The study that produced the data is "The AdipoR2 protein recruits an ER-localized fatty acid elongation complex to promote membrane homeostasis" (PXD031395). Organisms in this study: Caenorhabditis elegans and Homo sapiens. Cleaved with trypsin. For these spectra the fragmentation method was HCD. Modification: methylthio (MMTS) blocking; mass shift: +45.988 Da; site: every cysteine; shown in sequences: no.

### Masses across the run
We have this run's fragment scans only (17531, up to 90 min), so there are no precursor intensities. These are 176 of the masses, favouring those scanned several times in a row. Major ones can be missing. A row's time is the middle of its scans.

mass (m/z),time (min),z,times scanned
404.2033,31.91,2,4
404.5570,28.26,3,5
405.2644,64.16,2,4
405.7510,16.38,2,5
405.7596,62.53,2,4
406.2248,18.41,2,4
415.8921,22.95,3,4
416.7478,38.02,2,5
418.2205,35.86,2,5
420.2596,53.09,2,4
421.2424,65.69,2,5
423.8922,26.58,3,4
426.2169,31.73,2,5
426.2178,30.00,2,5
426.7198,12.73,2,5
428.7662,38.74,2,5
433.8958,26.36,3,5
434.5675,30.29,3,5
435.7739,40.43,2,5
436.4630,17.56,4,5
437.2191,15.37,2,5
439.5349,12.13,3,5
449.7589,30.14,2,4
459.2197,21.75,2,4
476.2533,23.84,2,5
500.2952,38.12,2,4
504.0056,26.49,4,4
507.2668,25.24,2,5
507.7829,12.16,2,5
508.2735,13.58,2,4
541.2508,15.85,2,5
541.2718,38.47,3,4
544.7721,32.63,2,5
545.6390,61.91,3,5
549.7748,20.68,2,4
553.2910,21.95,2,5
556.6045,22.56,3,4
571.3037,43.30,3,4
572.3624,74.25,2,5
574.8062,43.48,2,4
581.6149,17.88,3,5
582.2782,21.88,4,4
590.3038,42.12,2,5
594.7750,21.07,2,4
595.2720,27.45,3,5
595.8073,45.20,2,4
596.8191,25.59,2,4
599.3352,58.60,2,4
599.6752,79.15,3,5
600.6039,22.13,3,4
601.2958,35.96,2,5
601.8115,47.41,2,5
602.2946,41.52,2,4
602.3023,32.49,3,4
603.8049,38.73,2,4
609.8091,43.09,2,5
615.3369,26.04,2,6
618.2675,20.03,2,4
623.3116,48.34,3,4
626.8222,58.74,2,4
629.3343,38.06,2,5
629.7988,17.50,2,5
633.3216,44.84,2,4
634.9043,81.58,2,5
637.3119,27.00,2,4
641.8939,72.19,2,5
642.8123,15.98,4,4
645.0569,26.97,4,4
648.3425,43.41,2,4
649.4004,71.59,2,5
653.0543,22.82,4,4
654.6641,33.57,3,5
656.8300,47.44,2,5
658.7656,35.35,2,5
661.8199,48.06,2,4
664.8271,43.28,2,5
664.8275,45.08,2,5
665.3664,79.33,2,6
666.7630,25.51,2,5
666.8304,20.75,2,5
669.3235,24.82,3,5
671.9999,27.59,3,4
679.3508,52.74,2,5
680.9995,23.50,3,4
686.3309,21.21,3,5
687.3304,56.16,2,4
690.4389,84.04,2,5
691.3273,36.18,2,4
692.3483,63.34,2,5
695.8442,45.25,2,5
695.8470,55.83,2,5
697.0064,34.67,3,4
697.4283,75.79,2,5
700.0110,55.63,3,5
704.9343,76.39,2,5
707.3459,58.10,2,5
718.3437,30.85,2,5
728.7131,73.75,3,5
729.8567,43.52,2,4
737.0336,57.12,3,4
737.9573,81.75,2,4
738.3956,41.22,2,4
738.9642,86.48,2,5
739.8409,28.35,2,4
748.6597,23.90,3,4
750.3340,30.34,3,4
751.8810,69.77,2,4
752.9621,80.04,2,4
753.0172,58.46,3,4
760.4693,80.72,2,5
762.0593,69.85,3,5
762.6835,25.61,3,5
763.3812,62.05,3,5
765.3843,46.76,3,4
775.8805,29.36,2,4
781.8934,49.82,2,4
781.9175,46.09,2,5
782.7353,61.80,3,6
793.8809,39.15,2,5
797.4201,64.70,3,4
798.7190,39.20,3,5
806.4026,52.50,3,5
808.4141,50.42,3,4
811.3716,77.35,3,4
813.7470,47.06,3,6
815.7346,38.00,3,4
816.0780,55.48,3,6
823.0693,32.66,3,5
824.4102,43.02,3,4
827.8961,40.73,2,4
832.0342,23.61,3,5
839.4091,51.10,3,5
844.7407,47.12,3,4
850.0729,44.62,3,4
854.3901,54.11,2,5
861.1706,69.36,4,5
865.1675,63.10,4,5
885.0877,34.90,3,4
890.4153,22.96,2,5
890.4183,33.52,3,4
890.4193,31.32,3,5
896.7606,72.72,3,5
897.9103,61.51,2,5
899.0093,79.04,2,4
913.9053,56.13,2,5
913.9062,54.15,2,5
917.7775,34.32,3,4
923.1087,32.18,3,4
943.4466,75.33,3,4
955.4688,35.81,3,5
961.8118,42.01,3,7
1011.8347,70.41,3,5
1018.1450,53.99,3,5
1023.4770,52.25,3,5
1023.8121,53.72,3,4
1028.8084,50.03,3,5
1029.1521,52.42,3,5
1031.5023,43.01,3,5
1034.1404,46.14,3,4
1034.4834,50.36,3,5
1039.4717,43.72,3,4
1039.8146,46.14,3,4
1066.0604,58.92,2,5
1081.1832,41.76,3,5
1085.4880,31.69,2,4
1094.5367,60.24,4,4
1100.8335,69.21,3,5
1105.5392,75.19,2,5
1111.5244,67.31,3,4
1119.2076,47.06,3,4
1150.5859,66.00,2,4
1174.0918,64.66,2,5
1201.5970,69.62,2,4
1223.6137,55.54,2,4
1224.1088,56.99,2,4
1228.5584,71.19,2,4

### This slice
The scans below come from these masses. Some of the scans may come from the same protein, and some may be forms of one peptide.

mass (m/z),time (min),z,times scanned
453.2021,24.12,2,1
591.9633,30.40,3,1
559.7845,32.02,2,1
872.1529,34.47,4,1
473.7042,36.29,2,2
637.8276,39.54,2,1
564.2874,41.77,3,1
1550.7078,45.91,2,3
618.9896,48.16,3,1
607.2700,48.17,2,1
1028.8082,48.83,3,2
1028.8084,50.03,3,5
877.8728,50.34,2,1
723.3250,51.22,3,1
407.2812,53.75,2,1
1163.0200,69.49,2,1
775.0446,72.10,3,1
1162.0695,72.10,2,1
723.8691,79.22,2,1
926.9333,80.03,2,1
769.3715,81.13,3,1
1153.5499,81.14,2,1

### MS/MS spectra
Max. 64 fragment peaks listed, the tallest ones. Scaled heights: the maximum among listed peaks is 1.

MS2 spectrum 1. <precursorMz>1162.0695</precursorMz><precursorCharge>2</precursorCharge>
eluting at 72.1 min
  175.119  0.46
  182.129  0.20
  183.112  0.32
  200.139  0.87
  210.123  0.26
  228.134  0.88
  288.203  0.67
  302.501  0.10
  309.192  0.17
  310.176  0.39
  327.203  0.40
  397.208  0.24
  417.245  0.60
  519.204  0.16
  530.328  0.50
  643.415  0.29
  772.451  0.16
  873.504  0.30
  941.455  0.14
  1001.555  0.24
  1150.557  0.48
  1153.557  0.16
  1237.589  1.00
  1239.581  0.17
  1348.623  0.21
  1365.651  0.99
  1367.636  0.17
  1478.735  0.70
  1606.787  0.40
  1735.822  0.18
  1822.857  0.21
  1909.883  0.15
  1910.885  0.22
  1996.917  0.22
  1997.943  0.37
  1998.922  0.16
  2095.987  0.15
Peaks accounted for: 175.119: y1, 288.203: y2, 417.245: y3, 530.328: y4, 643.415: y5, 772.451: y6, 873.504: y7, 1001.555: y8, 1150.557: y9, 1237.589: y10, 1365.651: y11, 1478.735: y12, 1606.787: y13, 1735.822: y14, 1822.857: y15, 1909.883: y16, 1996.917: y17, 2095.987: y18, 228.134: b2, 327.203: b3, 1348.623: y11-NH3, 210.123: b2-H2O, 309.192: b3-H2O, 310.176: b3-NH3, 397.208: b4-NH3, 941.455: b9-NH3, 200.139: a2, 1153.557: precursor-NH3++, 1910.885: y16 isotope
Likeliest peptide: QVVSSSEQLQSCQTEIIELR (99%)

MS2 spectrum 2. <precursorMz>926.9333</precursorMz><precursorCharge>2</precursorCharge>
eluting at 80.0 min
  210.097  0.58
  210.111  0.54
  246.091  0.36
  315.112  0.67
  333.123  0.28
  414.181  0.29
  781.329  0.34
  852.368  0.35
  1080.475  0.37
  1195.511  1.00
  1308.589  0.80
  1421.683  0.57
Peaks accounted for: 781.329: y7, 852.368: y8, 1080.475: y10, 1195.511: y11, 1421.683: y13, 246.091: b2, 333.123: b3, 1308.589: b12, 315.112: b3-H2O, 414.181: b4-H2O
Likeliest peptide: MNSVLIDDLASCATPTR (99%)

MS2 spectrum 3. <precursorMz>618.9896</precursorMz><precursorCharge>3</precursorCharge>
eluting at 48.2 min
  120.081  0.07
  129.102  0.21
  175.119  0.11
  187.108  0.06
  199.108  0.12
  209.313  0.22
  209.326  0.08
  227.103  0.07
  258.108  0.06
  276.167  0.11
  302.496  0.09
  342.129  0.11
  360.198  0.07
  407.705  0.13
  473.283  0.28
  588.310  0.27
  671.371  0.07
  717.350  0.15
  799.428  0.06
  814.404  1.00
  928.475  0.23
Peaks accounted for: 175.119: y1, 360.198: y3, 473.283: y4, 588.310: y5, 717.350: y6, 814.404: y7, 407.705: y7++, 671.371: b6, 799.428: b7, 928.475: b8, 199.108: internal-PE-CO, 227.103: internal-PE, 258.108: internal-QE, 342.129: internal-PED
Likeliest peptide: VKSENLQEIPEDIANR (99%)

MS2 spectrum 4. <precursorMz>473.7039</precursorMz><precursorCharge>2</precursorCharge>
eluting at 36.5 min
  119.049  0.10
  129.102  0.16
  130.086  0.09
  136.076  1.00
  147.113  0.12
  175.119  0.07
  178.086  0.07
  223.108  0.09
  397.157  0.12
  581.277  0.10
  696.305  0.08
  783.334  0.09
Peaks accounted for: 147.113: y1, 397.157: y3, 581.277: y5, 696.305: y6, 783.334: y7, 129.102: y1-H2O, 130.086: y1-NH3, 223.108: a2, 136.076: Imm-Y
Likeliest peptide: YSDALCTK (99%)

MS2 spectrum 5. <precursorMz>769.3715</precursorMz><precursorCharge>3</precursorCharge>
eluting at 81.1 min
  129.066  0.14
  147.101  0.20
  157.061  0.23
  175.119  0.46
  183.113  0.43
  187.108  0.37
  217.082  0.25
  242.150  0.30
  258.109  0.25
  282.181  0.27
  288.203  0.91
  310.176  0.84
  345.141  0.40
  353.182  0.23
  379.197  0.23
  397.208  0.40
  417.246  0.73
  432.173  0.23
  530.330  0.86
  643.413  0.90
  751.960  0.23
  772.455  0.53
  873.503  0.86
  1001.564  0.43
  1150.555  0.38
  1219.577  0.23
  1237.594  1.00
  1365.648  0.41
Relative to scan 1, the neutral mass is about 17.03 Da lighter. The peaks in common include scan 1's y4, y5, y6, y7, y8, y9, y10 and y11. Shifted by that mass: scan 1's b3 to 310.176.
Peaks accounted for: 175.119: y1, 288.203: y2, 417.246: y3, 530.330: y4, 643.413: y5, 772.455: y6, 873.503: y7, 1001.564: y8, 1150.555: y9, 1237.594: y10, 1365.648: y11, 310.176: b3, 397.208: b4, 1219.577: y10-H2O, 379.197: b4-H2O, 183.113: a2, 282.181: a3, 187.108: internal-VS, 217.082: internal-SE, 242.150: internal-QL, 258.109: internal-EQ, 345.141: internal-SEQ, 432.173: internal-SSEQ
Likeliest peptide: [-17.0265]-QVVSSSEQLQSCQTEIIELR (99%)

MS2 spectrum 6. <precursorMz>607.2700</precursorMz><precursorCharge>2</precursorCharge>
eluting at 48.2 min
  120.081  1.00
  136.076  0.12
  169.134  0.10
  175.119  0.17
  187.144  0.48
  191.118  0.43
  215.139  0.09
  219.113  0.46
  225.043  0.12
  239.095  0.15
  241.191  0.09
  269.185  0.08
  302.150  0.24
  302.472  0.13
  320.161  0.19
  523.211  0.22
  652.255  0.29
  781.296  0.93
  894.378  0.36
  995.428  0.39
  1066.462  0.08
Peaks accounted for: 175.119: y1, 523.211: y4, 652.255: y5, 781.296: y6, 894.378: y7, 995.428: y8, 1066.462: y9, 219.113: b2, 320.161: b3, 302.150: b3-H2O, 191.118: a2, 187.144: internal-TI-CO, 215.139: internal-TI, 120.081: Imm-F
Likeliest peptide: FATIEECQAR (99%)

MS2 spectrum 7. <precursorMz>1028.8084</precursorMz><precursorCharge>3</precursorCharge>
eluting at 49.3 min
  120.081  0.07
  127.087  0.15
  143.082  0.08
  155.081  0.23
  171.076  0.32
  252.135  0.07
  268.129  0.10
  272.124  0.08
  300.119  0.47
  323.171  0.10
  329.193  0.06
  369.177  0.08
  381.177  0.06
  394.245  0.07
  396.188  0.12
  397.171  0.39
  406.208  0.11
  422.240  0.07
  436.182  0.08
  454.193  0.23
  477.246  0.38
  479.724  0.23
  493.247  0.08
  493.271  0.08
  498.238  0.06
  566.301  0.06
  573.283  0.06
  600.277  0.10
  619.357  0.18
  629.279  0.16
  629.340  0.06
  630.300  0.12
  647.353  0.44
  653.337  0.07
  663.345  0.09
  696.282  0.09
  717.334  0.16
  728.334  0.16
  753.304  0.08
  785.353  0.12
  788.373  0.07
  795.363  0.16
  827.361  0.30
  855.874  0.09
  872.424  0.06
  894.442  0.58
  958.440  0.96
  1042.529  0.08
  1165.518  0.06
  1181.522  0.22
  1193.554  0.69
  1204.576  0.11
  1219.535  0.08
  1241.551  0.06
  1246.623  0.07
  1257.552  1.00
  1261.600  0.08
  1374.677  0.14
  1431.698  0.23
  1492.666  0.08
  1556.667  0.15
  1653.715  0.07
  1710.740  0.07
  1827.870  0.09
Peaks accounted for: 329.193: y3, 573.283: y5, 630.300: y6, 717.334: y7, 788.373: y8, 958.440: y10, 479.724: y10++, 1257.552: y13, 629.279: y13++, 1556.667: y16, 1653.715: y17, 827.361: y17++, 1710.740: y18, 855.874: y18++, 1219.535: y25++, 422.240: b5, 647.353: b8, 1042.529: b12, 1246.623: b14, 1374.677: b15, 1431.698: b16, 1827.870: b20, 566.301: y6-CH4SO, 653.337: y7-CH4SO, 894.442: y10-CH4SO, 1193.554: y13-CH4SO, 1492.666: y16-CH4SO, 795.363: y17-CH4SO++, 629.340: b8-H2O, 394.245: a5, 619.357: a8, 127.087: internal-PG-CO, 143.082: internal-P[+15.9949]G-CO, 155.081: internal-PG, 171.076: internal-P[+15.9949]G, 252.135: internal-PGP, 268.129: internal-P[+15.9949]GP, 300.119: internal-P[+15.9949]GE, 323.171: internal-PPGA, 396.188: internal-P[+15.9949]GPQ, 397.171: internal-PP[+15.9949]GE, 406.208: internal-PGPPG, 477.246: internal-PGPPGA, 600.277: internal-P[+15.9949]GPQGF, 120.081: Imm-F
Likeliest peptide: GLPGPPGAP[+15.9949]GPQGFQGPP[+15.9949]GEP[+15.9949]GEP[+15.9949]GASGPM[+15.9949]GPR (25%); else GLPGPPGAP[+15.9949]GPQGFQGPP[+15.9949]GEP[+15.9949]GEP[+15.9949]GASGP[+15.9949]MGPR (10%)
Too few site-determining ions to place the modification firmly.

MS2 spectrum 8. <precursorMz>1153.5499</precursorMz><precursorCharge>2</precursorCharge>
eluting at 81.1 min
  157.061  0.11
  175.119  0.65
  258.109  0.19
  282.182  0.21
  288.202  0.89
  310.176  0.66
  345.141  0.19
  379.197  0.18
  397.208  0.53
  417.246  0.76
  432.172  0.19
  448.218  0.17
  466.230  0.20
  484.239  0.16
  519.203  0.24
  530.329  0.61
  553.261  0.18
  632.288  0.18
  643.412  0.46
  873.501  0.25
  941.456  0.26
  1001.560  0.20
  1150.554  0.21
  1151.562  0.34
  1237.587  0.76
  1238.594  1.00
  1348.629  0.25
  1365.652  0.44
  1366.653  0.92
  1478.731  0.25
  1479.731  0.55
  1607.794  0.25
Same neutral mass as scan 5, at another charge and at about the same time. The peaks in common include that scan's y3, y4, y5, y7, y8, y9, y10 and y11.
Peaks accounted for: 175.119: y1, 288.202: y2, 417.246: y3, 530.329: y4, 643.412: y5, 873.501: y7, 1001.560: y8, 1150.554: y9, 1237.587: y10, 1365.652: y11, 1478.731: y12, 310.176: b3, 397.208: b4, 484.239: b5, 941.456: b9, 1348.629: y11-NH3, 379.197: b4-H2O, 466.230: b5-H2O, 553.261: b6-H2O, 282.182: a3, 258.109: internal-EQ, 345.141: internal-SEQ, 432.172: internal-SSEQ, 1238.594: y10 isotope
Likeliest peptide: [-17.0265]-QVVSSSEQLQSCQTEIIELR (99%)

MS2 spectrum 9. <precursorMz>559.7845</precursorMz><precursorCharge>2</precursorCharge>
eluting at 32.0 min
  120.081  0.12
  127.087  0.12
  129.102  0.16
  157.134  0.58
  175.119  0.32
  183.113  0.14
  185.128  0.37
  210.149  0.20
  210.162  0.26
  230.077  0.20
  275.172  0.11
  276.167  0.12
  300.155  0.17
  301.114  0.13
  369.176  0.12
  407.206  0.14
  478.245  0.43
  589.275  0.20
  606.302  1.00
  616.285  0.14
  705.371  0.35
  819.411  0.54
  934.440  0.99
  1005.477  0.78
Peaks accounted for: 175.119: y1, 276.167: y2, 407.206: y3, 478.245: y4, 606.302: y5, 705.371: y6, 819.411: y7, 934.440: y8, 1005.477: y9, 185.128: b2, 300.155: b3, 589.275: y5-NH3, 157.134: a2, 230.077: internal-DN, 301.114: internal-ADN
Likeliest peptide: IADNVQAMTR (99%)

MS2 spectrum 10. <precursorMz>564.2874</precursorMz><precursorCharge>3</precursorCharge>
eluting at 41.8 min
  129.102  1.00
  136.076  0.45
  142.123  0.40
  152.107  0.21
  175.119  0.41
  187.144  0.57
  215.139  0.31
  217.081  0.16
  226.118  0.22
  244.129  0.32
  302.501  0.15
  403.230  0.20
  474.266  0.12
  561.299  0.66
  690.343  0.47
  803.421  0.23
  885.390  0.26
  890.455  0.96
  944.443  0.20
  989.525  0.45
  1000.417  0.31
Peaks accounted for: 175.119: y1, 403.230: y3, 474.266: y4, 561.299: y5, 690.343: y6, 803.421: y7, 890.455: y8, 989.525: y9, 215.139: b2, 187.144: a2, 217.081: internal-TD, 244.129: internal-DK
Likeliest peptide: LTDEDKVSIESAVER (99%)

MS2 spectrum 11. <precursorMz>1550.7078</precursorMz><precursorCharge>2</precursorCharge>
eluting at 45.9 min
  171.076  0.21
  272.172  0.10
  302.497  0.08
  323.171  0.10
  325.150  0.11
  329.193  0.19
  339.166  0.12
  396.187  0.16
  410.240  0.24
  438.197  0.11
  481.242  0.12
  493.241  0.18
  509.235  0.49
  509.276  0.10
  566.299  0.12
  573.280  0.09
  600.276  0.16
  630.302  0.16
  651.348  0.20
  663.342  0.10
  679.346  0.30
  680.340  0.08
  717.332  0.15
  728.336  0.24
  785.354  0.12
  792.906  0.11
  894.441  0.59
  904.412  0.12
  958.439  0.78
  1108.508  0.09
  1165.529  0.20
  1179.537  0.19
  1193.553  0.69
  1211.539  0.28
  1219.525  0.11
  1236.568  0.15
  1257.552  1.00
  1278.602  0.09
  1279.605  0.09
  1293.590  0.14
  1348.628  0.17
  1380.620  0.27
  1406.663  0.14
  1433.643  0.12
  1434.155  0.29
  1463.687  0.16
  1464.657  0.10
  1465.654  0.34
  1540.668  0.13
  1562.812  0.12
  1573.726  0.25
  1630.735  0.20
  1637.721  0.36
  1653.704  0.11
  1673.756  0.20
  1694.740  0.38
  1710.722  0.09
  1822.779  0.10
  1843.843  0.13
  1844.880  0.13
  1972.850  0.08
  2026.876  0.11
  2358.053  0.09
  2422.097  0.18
Peaks accounted for: 272.172: y2, 329.193: y3, 573.280: y5, 630.302: y6, 717.332: y7, 958.439: y10, 1257.552: y13, 1540.668: y16, 1637.721: y17, 1694.740: y18, 2026.876: y21, 1211.539: y25++, 1380.620: y29++, 1465.654: y31++, 679.346: b8, 1278.602: b14, 1406.663: b15, 1463.687: b16, 1843.843: b20, 566.299: y6-CH4SO, 894.441: y10-CH4SO, 1193.553: y13-CH4SO, 1573.726: y17-CH4SO, 1630.735: y18-CH4SO, 1179.537: y25-CH4SO++, 1433.643: y31-CH4SO++, 323.171: b4-H2O, 651.348: a8, 171.076: internal-P[+15.9949]G, 325.150: internal-GPP[+15.9949]G, 339.166: internal-PP[+15.9949]GA, 396.187: internal-P[+15.9949]GPQ, 438.197: internal-P[+15.9949]GPP[+15.9949]G, 509.235: internal-P[+15.9949]GPP[+15.9949]GA, 600.276: internal-P[+15.9949]GPQGF, 1279.605: b14 isotope, 1434.155: y31-CH4SO++ isotope
Likeliest peptide: GLP[+15.9949]GPP[+15.9949]GAP[+15.9949]GPQGFQGPPGEP[+15.9949]GEP[+15.9949]GASGPM[+15.9949]GPR (25%); else GLP[+15.9949]GPP[+15.9949]GAP[+15.9949]GPQGFQGPPGEP[+15.9949]GEP[+15.9949]GASGP[+15.9949]MGPR (10%)
Too few site-determining ions to place the modification firmly.

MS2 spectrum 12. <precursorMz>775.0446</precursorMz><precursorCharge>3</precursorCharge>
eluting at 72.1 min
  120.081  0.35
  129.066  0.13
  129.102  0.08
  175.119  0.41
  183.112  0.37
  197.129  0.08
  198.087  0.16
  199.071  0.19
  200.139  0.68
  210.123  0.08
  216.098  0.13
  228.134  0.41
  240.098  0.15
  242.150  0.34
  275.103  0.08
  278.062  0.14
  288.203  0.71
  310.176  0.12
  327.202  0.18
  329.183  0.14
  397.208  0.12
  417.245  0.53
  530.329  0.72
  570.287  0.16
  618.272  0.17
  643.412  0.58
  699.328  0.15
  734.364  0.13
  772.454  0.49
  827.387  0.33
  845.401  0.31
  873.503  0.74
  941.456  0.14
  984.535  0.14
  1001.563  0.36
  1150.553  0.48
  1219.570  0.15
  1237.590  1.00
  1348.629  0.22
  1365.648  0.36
Same neutral mass as scan 1, in a different charge state and at about the same time. The peaks in common include that scan's y4, y5, y6, y7, y8, y9, y10 and y11.
Peaks accounted for: 175.119: y1, 288.203: y2, 417.245: y3, 530.329: y4, 643.412: y5, 772.454: y6, 873.503: y7, 1001.563: y8, 1150.553: y9, 1237.590: y10, 1365.648: y11, 228.134: b2, 327.202: b3, 845.401: b8, 984.535: y8-NH3, 1219.570: y10-H2O, 1348.629: y11-NH3, 210.123: b2-H2O, 310.176: b3-NH3, 397.208: b4-NH3, 570.287: b6-H2O, 699.328: b7-H2O, 827.387: b8-H2O, 941.456: b9-NH3, 200.139: a2, 198.087: internal-QS-H2O, 216.098: internal-QS, 242.150: internal-QL, 278.062: internal-CQ, 329.183: internal-LQS
Likeliest peptide: QVVSSSEQLQSCQTEIIELR (99%)

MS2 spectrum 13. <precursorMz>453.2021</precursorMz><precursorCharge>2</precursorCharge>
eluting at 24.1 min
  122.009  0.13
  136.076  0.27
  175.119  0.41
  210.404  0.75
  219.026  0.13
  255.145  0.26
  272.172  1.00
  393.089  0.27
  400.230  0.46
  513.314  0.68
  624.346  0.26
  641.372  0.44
Peaks accounted for: 175.119: y1, 272.172: y2, 400.230: y3, 513.314: y4, 641.372: y5, 393.089: b3, 255.145: y2-NH3, 624.346: y5-NH3, 122.009: a1
Likeliest peptide: CDQLQPR (99%)

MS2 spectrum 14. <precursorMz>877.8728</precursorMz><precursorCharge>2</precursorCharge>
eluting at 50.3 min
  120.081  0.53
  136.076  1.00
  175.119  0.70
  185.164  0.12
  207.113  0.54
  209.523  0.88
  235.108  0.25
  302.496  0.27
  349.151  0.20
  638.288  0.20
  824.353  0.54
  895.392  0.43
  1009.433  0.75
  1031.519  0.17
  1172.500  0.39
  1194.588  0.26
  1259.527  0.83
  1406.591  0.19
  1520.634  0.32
Peaks accounted for: 175.119: y1, 638.288: y5, 824.353: y7, 895.392: y8, 1009.433: y9, 1172.500: y10, 1259.527: y11, 1406.591: y12, 1520.634: y14, 235.108: b2, 349.151: b4, 207.113: a2, 120.081: Imm-F, 136.076: Imm-Y
Likeliest peptide: AYGGFSYNAGENSFDR (99%)

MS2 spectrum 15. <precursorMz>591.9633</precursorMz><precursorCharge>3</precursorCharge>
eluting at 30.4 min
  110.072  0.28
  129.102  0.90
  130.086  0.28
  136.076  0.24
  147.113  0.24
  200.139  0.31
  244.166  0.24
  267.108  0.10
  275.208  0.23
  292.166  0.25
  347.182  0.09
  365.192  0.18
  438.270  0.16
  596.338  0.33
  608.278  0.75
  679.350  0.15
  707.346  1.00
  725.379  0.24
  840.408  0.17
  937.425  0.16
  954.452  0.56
Peaks accounted for: 147.113: y1, 275.208: y2, 438.270: y3, 596.338: y5, 725.379: y6, 840.408: y7, 954.452: y8, 365.192: b3, 608.278: b5, 707.346: b6, 129.102: y1-H2O, 130.086: y1-NH3, 937.425: y8-NH3, 347.182: b3-H2O, 200.139: a2, 679.350: a6, 267.108: internal-HE, 292.166: internal-YK, 110.072: Imm-H, 136.076: Imm-Y
Likeliest peptide: NIHENVLNDESAYKK (99%)

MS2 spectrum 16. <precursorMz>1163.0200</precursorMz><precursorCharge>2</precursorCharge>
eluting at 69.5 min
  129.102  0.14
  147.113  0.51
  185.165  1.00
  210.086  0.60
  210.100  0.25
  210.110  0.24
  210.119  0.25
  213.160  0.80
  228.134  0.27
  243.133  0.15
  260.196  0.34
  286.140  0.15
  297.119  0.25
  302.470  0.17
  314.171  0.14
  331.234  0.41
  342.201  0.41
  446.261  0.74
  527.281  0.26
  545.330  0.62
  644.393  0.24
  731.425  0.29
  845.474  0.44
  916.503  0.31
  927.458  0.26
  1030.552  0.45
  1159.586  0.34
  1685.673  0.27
Peaks accounted for: 147.113: y1, 260.196: y2, 331.234: y3, 446.261: y4, 545.330: y5, 644.393: y6, 731.425: y7, 845.474: y8, 916.503: y9, 1030.552: y10, 1159.586: y11, 1685.673: y15, 213.160: b2, 342.201: b3, 527.281: b6, 129.102: y1-H2O, 185.165: a2, 228.134: internal-GGL, 243.133: internal-LE, 286.140: internal-GLD, 314.171: internal-LEA
Likeliest peptide: VLEAGGLDCDM[+15.9949]ENANSVVDALK (99%)

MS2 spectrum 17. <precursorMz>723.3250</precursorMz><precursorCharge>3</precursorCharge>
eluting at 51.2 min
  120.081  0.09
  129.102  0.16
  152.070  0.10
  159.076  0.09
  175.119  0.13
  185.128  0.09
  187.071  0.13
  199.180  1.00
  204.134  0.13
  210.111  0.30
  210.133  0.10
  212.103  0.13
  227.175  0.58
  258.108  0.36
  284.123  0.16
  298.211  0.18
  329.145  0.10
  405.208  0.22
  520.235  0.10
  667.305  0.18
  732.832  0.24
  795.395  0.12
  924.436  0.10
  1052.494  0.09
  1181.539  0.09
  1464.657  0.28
Peaks accounted for: 175.119: y1, 405.208: y3, 520.235: y4, 667.305: y5, 795.395: y6, 924.436: y7, 1052.494: y8, 1181.539: y9, 1464.657: y12, 732.832: y12++, 227.175: b2, 298.211: b3, 199.180: a2, 159.076: internal-AD-CO, 185.128: internal-LA, 187.071: internal-AD, 258.108: internal-EQ, 284.123: internal-PAD, 329.145: internal-AADA, 120.081: Imm-F
Likeliest peptide: LLAADACPADEQEKFDTER (99%)

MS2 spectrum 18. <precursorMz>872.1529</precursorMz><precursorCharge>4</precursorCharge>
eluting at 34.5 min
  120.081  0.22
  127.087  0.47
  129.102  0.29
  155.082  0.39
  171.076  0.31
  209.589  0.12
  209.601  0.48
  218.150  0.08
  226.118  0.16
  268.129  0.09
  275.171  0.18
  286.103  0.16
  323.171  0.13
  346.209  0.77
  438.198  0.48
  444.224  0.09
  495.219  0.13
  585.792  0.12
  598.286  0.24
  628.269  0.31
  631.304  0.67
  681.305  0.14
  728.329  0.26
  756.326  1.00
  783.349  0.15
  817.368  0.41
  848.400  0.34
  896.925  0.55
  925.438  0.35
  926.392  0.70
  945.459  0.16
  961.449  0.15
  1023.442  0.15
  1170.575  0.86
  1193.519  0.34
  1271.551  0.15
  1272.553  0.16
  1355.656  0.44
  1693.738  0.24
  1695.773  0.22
Peaks accounted for: 218.150: y2, 275.171: y3, 346.209: y4, 631.304: y7, 817.368: y9, 945.459: y10, 1170.575: y13, 585.792: y13++, 1355.656: y15, 848.400: y19++, 896.925: y20++, 598.286: y20+++, 925.438: y21++, 756.326: b8, 926.392: b10, 1023.442: b11, 1193.519: b13, 681.305: b15++, 783.349: b17++, 1693.738: b19, 129.102: y1-H2O, 1272.553: b14-H2O, 728.329: a8, 127.087: internal-GP-CO, 155.082: internal-GP, 171.076: internal-P[+15.9949]G, 226.118: internal-QP, 268.129: internal-P[+15.9949]GP, 286.103: internal-P[+15.9949]GD, 323.171: internal-AGPP, 438.198: internal-P[+15.9949]GPP[+15.9949]G, 444.224: internal-PAGFA, 495.219: internal-PPGADG, 628.269: internal-P[+15.9949]GDRGE, 120.081: Imm-F
Likeliest peptide: GAP[+15.9949]GDRGEP[+15.9949]GPP[+15.9949]GPAGFAGPPGADGQPGAKGEP[+15.9949]GDAGAK (30%)

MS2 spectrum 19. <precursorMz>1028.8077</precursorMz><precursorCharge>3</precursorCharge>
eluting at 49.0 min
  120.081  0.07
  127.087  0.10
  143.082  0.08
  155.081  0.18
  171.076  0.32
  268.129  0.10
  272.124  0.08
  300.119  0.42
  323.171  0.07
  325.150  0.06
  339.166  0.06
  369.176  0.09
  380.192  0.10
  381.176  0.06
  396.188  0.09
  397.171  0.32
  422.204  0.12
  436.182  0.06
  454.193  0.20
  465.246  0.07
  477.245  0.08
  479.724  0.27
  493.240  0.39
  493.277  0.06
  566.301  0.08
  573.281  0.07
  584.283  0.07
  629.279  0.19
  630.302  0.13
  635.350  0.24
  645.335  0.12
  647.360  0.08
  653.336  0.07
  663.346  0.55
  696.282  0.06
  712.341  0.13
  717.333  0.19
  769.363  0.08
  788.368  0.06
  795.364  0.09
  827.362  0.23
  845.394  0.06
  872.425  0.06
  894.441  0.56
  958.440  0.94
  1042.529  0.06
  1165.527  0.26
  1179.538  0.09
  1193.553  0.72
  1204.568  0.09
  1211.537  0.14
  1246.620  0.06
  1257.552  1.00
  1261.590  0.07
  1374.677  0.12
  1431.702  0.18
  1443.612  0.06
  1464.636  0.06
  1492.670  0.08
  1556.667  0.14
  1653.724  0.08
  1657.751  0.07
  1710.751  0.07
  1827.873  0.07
Peaks accounted for: 573.281: y5, 630.302: y6, 717.333: y7, 788.368: y8, 845.394: y9, 958.440: y10, 479.724: y10++, 1257.552: y13, 629.279: y13++, 1443.612: y15, 1556.667: y16, 1653.724: y17, 827.362: y17++, 1710.751: y18, 1211.537: y25++, 663.346: b8, 1042.529: b12, 1246.620: b14, 1374.677: b15, 1431.702: b16, 1827.873: b20, 566.301: y6-CH4SO, 653.336: y7-CH4SO, 894.441: y10-CH4SO, 1193.553: y13-CH4SO, 1492.670: y16-CH4SO, 795.364: y17-CH4SO++, 1179.538: y25-CH4SO++, 323.171: b4-H2O, 645.335: b8-H2O, 635.350: a8, 127.087: internal-GP-CO, 143.082: internal-P[+15.9949]G-CO, 155.081: internal-GP, 171.076: internal-P[+15.9949]G, 268.129: internal-P[+15.9949]GP, 300.119: internal-P[+15.9949]GE, 325.150: internal-GPP[+15.9949]G, 380.192: internal-PGPQ, 396.188: internal-QGPP[+15.9949], 397.171: internal-PP[+15.9949]GE, 422.204: internal-P[+15.9949]GPPG, 477.245: internal-PPGAPG, 493.240: internal-P[+15.9949]GPPGA, 584.283: internal-PGPQGF, 120.081: Imm-F
Likeliest peptide: GLP[+15.9949]GPPGAPGPQGFQGPP[+15.9949]GEP[+15.9949]GEP[+15.9949]GASGPM[+15.9949]GPR (30%)

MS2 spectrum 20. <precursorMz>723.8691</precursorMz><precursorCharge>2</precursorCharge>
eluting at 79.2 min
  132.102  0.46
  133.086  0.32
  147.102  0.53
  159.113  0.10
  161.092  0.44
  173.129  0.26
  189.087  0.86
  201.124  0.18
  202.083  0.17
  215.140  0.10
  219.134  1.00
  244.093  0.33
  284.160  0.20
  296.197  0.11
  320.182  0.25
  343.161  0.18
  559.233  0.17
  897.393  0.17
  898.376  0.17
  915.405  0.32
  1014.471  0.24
Peaks accounted for: 132.102: y1, 219.134: y2, 320.182: y3, 559.233: b5, 915.405: b8, 1014.471: b9, 201.124: y2-H2O, 897.393: b8-H2O, 898.376: b8-NH3, 159.113: a2, 161.092: internal-TS-CO, 189.087: internal-TS, 202.083: internal-SN, 215.140: internal-IT, 244.093: internal-NE, 343.161: internal-DQV
Likeliest peptide: VSNEELDQVITSL (99%)

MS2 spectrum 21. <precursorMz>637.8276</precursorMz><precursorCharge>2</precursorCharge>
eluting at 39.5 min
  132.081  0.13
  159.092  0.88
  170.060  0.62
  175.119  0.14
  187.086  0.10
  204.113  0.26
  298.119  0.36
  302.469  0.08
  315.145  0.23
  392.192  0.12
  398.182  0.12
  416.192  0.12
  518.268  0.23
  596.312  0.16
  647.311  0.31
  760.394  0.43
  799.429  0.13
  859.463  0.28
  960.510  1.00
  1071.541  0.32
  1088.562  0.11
Peaks accounted for: 175.119: y1, 518.268: y4, 647.311: y5, 760.394: y6, 859.463: y7, 960.510: y8, 1088.562: y9, 315.145: b2, 416.192: b3, 1071.541: y9-NH3, 298.119: b2-NH3, 398.182: b3-H2O, 159.092: Imm-W
Likeliest peptide: WQTVIEQNTR (99%)

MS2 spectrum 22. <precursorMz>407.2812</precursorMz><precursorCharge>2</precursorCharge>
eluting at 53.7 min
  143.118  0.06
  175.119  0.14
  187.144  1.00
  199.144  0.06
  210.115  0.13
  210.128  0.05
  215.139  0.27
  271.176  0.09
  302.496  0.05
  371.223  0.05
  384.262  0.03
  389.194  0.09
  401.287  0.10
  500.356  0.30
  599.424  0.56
Peaks accounted for: 175.119: y1, 401.287: y3, 500.356: y4, 599.424: y5, 215.139: b2, 271.176: y2-NH3, 384.262: y3-NH3, 187.144: a2, 199.144: internal-VV
Likeliest peptide: TLVVIIR (95%)

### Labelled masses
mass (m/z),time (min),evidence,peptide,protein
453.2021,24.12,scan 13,CDQLQPR,mig-6
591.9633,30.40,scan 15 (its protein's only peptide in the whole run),NIHENVLNDESAYKK,DUF19 domain-containing protein (O17891) (rests on one peptide)
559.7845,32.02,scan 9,IADNVQAMTR,hrg-11.3
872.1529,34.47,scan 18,GAP[+15.9949]GDRGEP[+15.9949]GPP[+15.9949]GPAGFAGPPGADGQPGAKGEP[+15.9949]GDAGAK (only a guess),"COL1A1, if the peptide is right"
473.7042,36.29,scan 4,YSDALCTK,hrg-11.3
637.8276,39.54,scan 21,WQTVIEQNTR,hrg-11.3
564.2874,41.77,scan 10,LTDEDKVSIESAVER,hsp-4
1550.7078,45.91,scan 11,GLP[+15.9949]GPP[+15.9949]GAP[+15.9949]GPQGFQGPPGEP[+15.9949]GEP[+15.9949]GASGPM[+15.9949]GPR (only a guess),"COL1A1, if the peptide is right"
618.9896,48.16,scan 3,VKSENLQEIPEDIANR,unc-87
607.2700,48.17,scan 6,FATIEECQAR,mig-6
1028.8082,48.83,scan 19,GLP[+15.9949]GPPGAPGPQGFQGPP[+15.9949]GEP[+15.9949]GEP[+15.9949]GASGPM[+15.9949]GPR (only a guess),"COL1A1, if the peptide is right"
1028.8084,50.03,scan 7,GLPGPPGAP[+15.9949]GPQGFQGPP[+15.9949]GEP[+15.9949]GEP[+15.9949]GASGPM[+15.9949]GPR (only a guess),"COL1A1, if the peptide is right"
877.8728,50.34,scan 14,AYGGFSYNAGENSFDR,hrg-11.3
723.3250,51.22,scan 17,LLAADACPADEQEKFDTER,mig-6
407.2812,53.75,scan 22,TLVVIIR,hrg-11.3
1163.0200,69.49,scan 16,VLEAGGLDCDM[+15.9949]ENANSVVDALK,rplp-2.1
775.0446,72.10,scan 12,QVVSSSEQLQSCQTEIIELR,-
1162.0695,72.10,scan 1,QVVSSSEQLQSCQTEIIELR,-
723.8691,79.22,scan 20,VSNEELDQVITSL,pas-5
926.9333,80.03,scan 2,MNSVLIDDLASCATPTR,hrg-11.3
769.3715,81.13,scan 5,[-17.0265]-QVVSSSEQLQSCQTEIIELR,-
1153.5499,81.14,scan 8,[-17.0265]-QVVSSSEQLQSCQTEIIELR,-

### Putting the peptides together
- Scans 2, 4, 9, 14, 21 and 22: 6 peptides of C-type LECtin (hrg-11.3, G5ECR0, Caenorhabditis elegans). These scans cover residues 384-390, 498-507, 568-584, 882-891, 1401-1408 and 1962-1977 of its 2103 residues.
- Scans 6, 13 and 17: 3 peptides of Papilin (mig-6, O76840, Caenorhabditis elegans). These scans cover residues 499-517, 1161-1167 and 1544-1553 of its 2167 residues.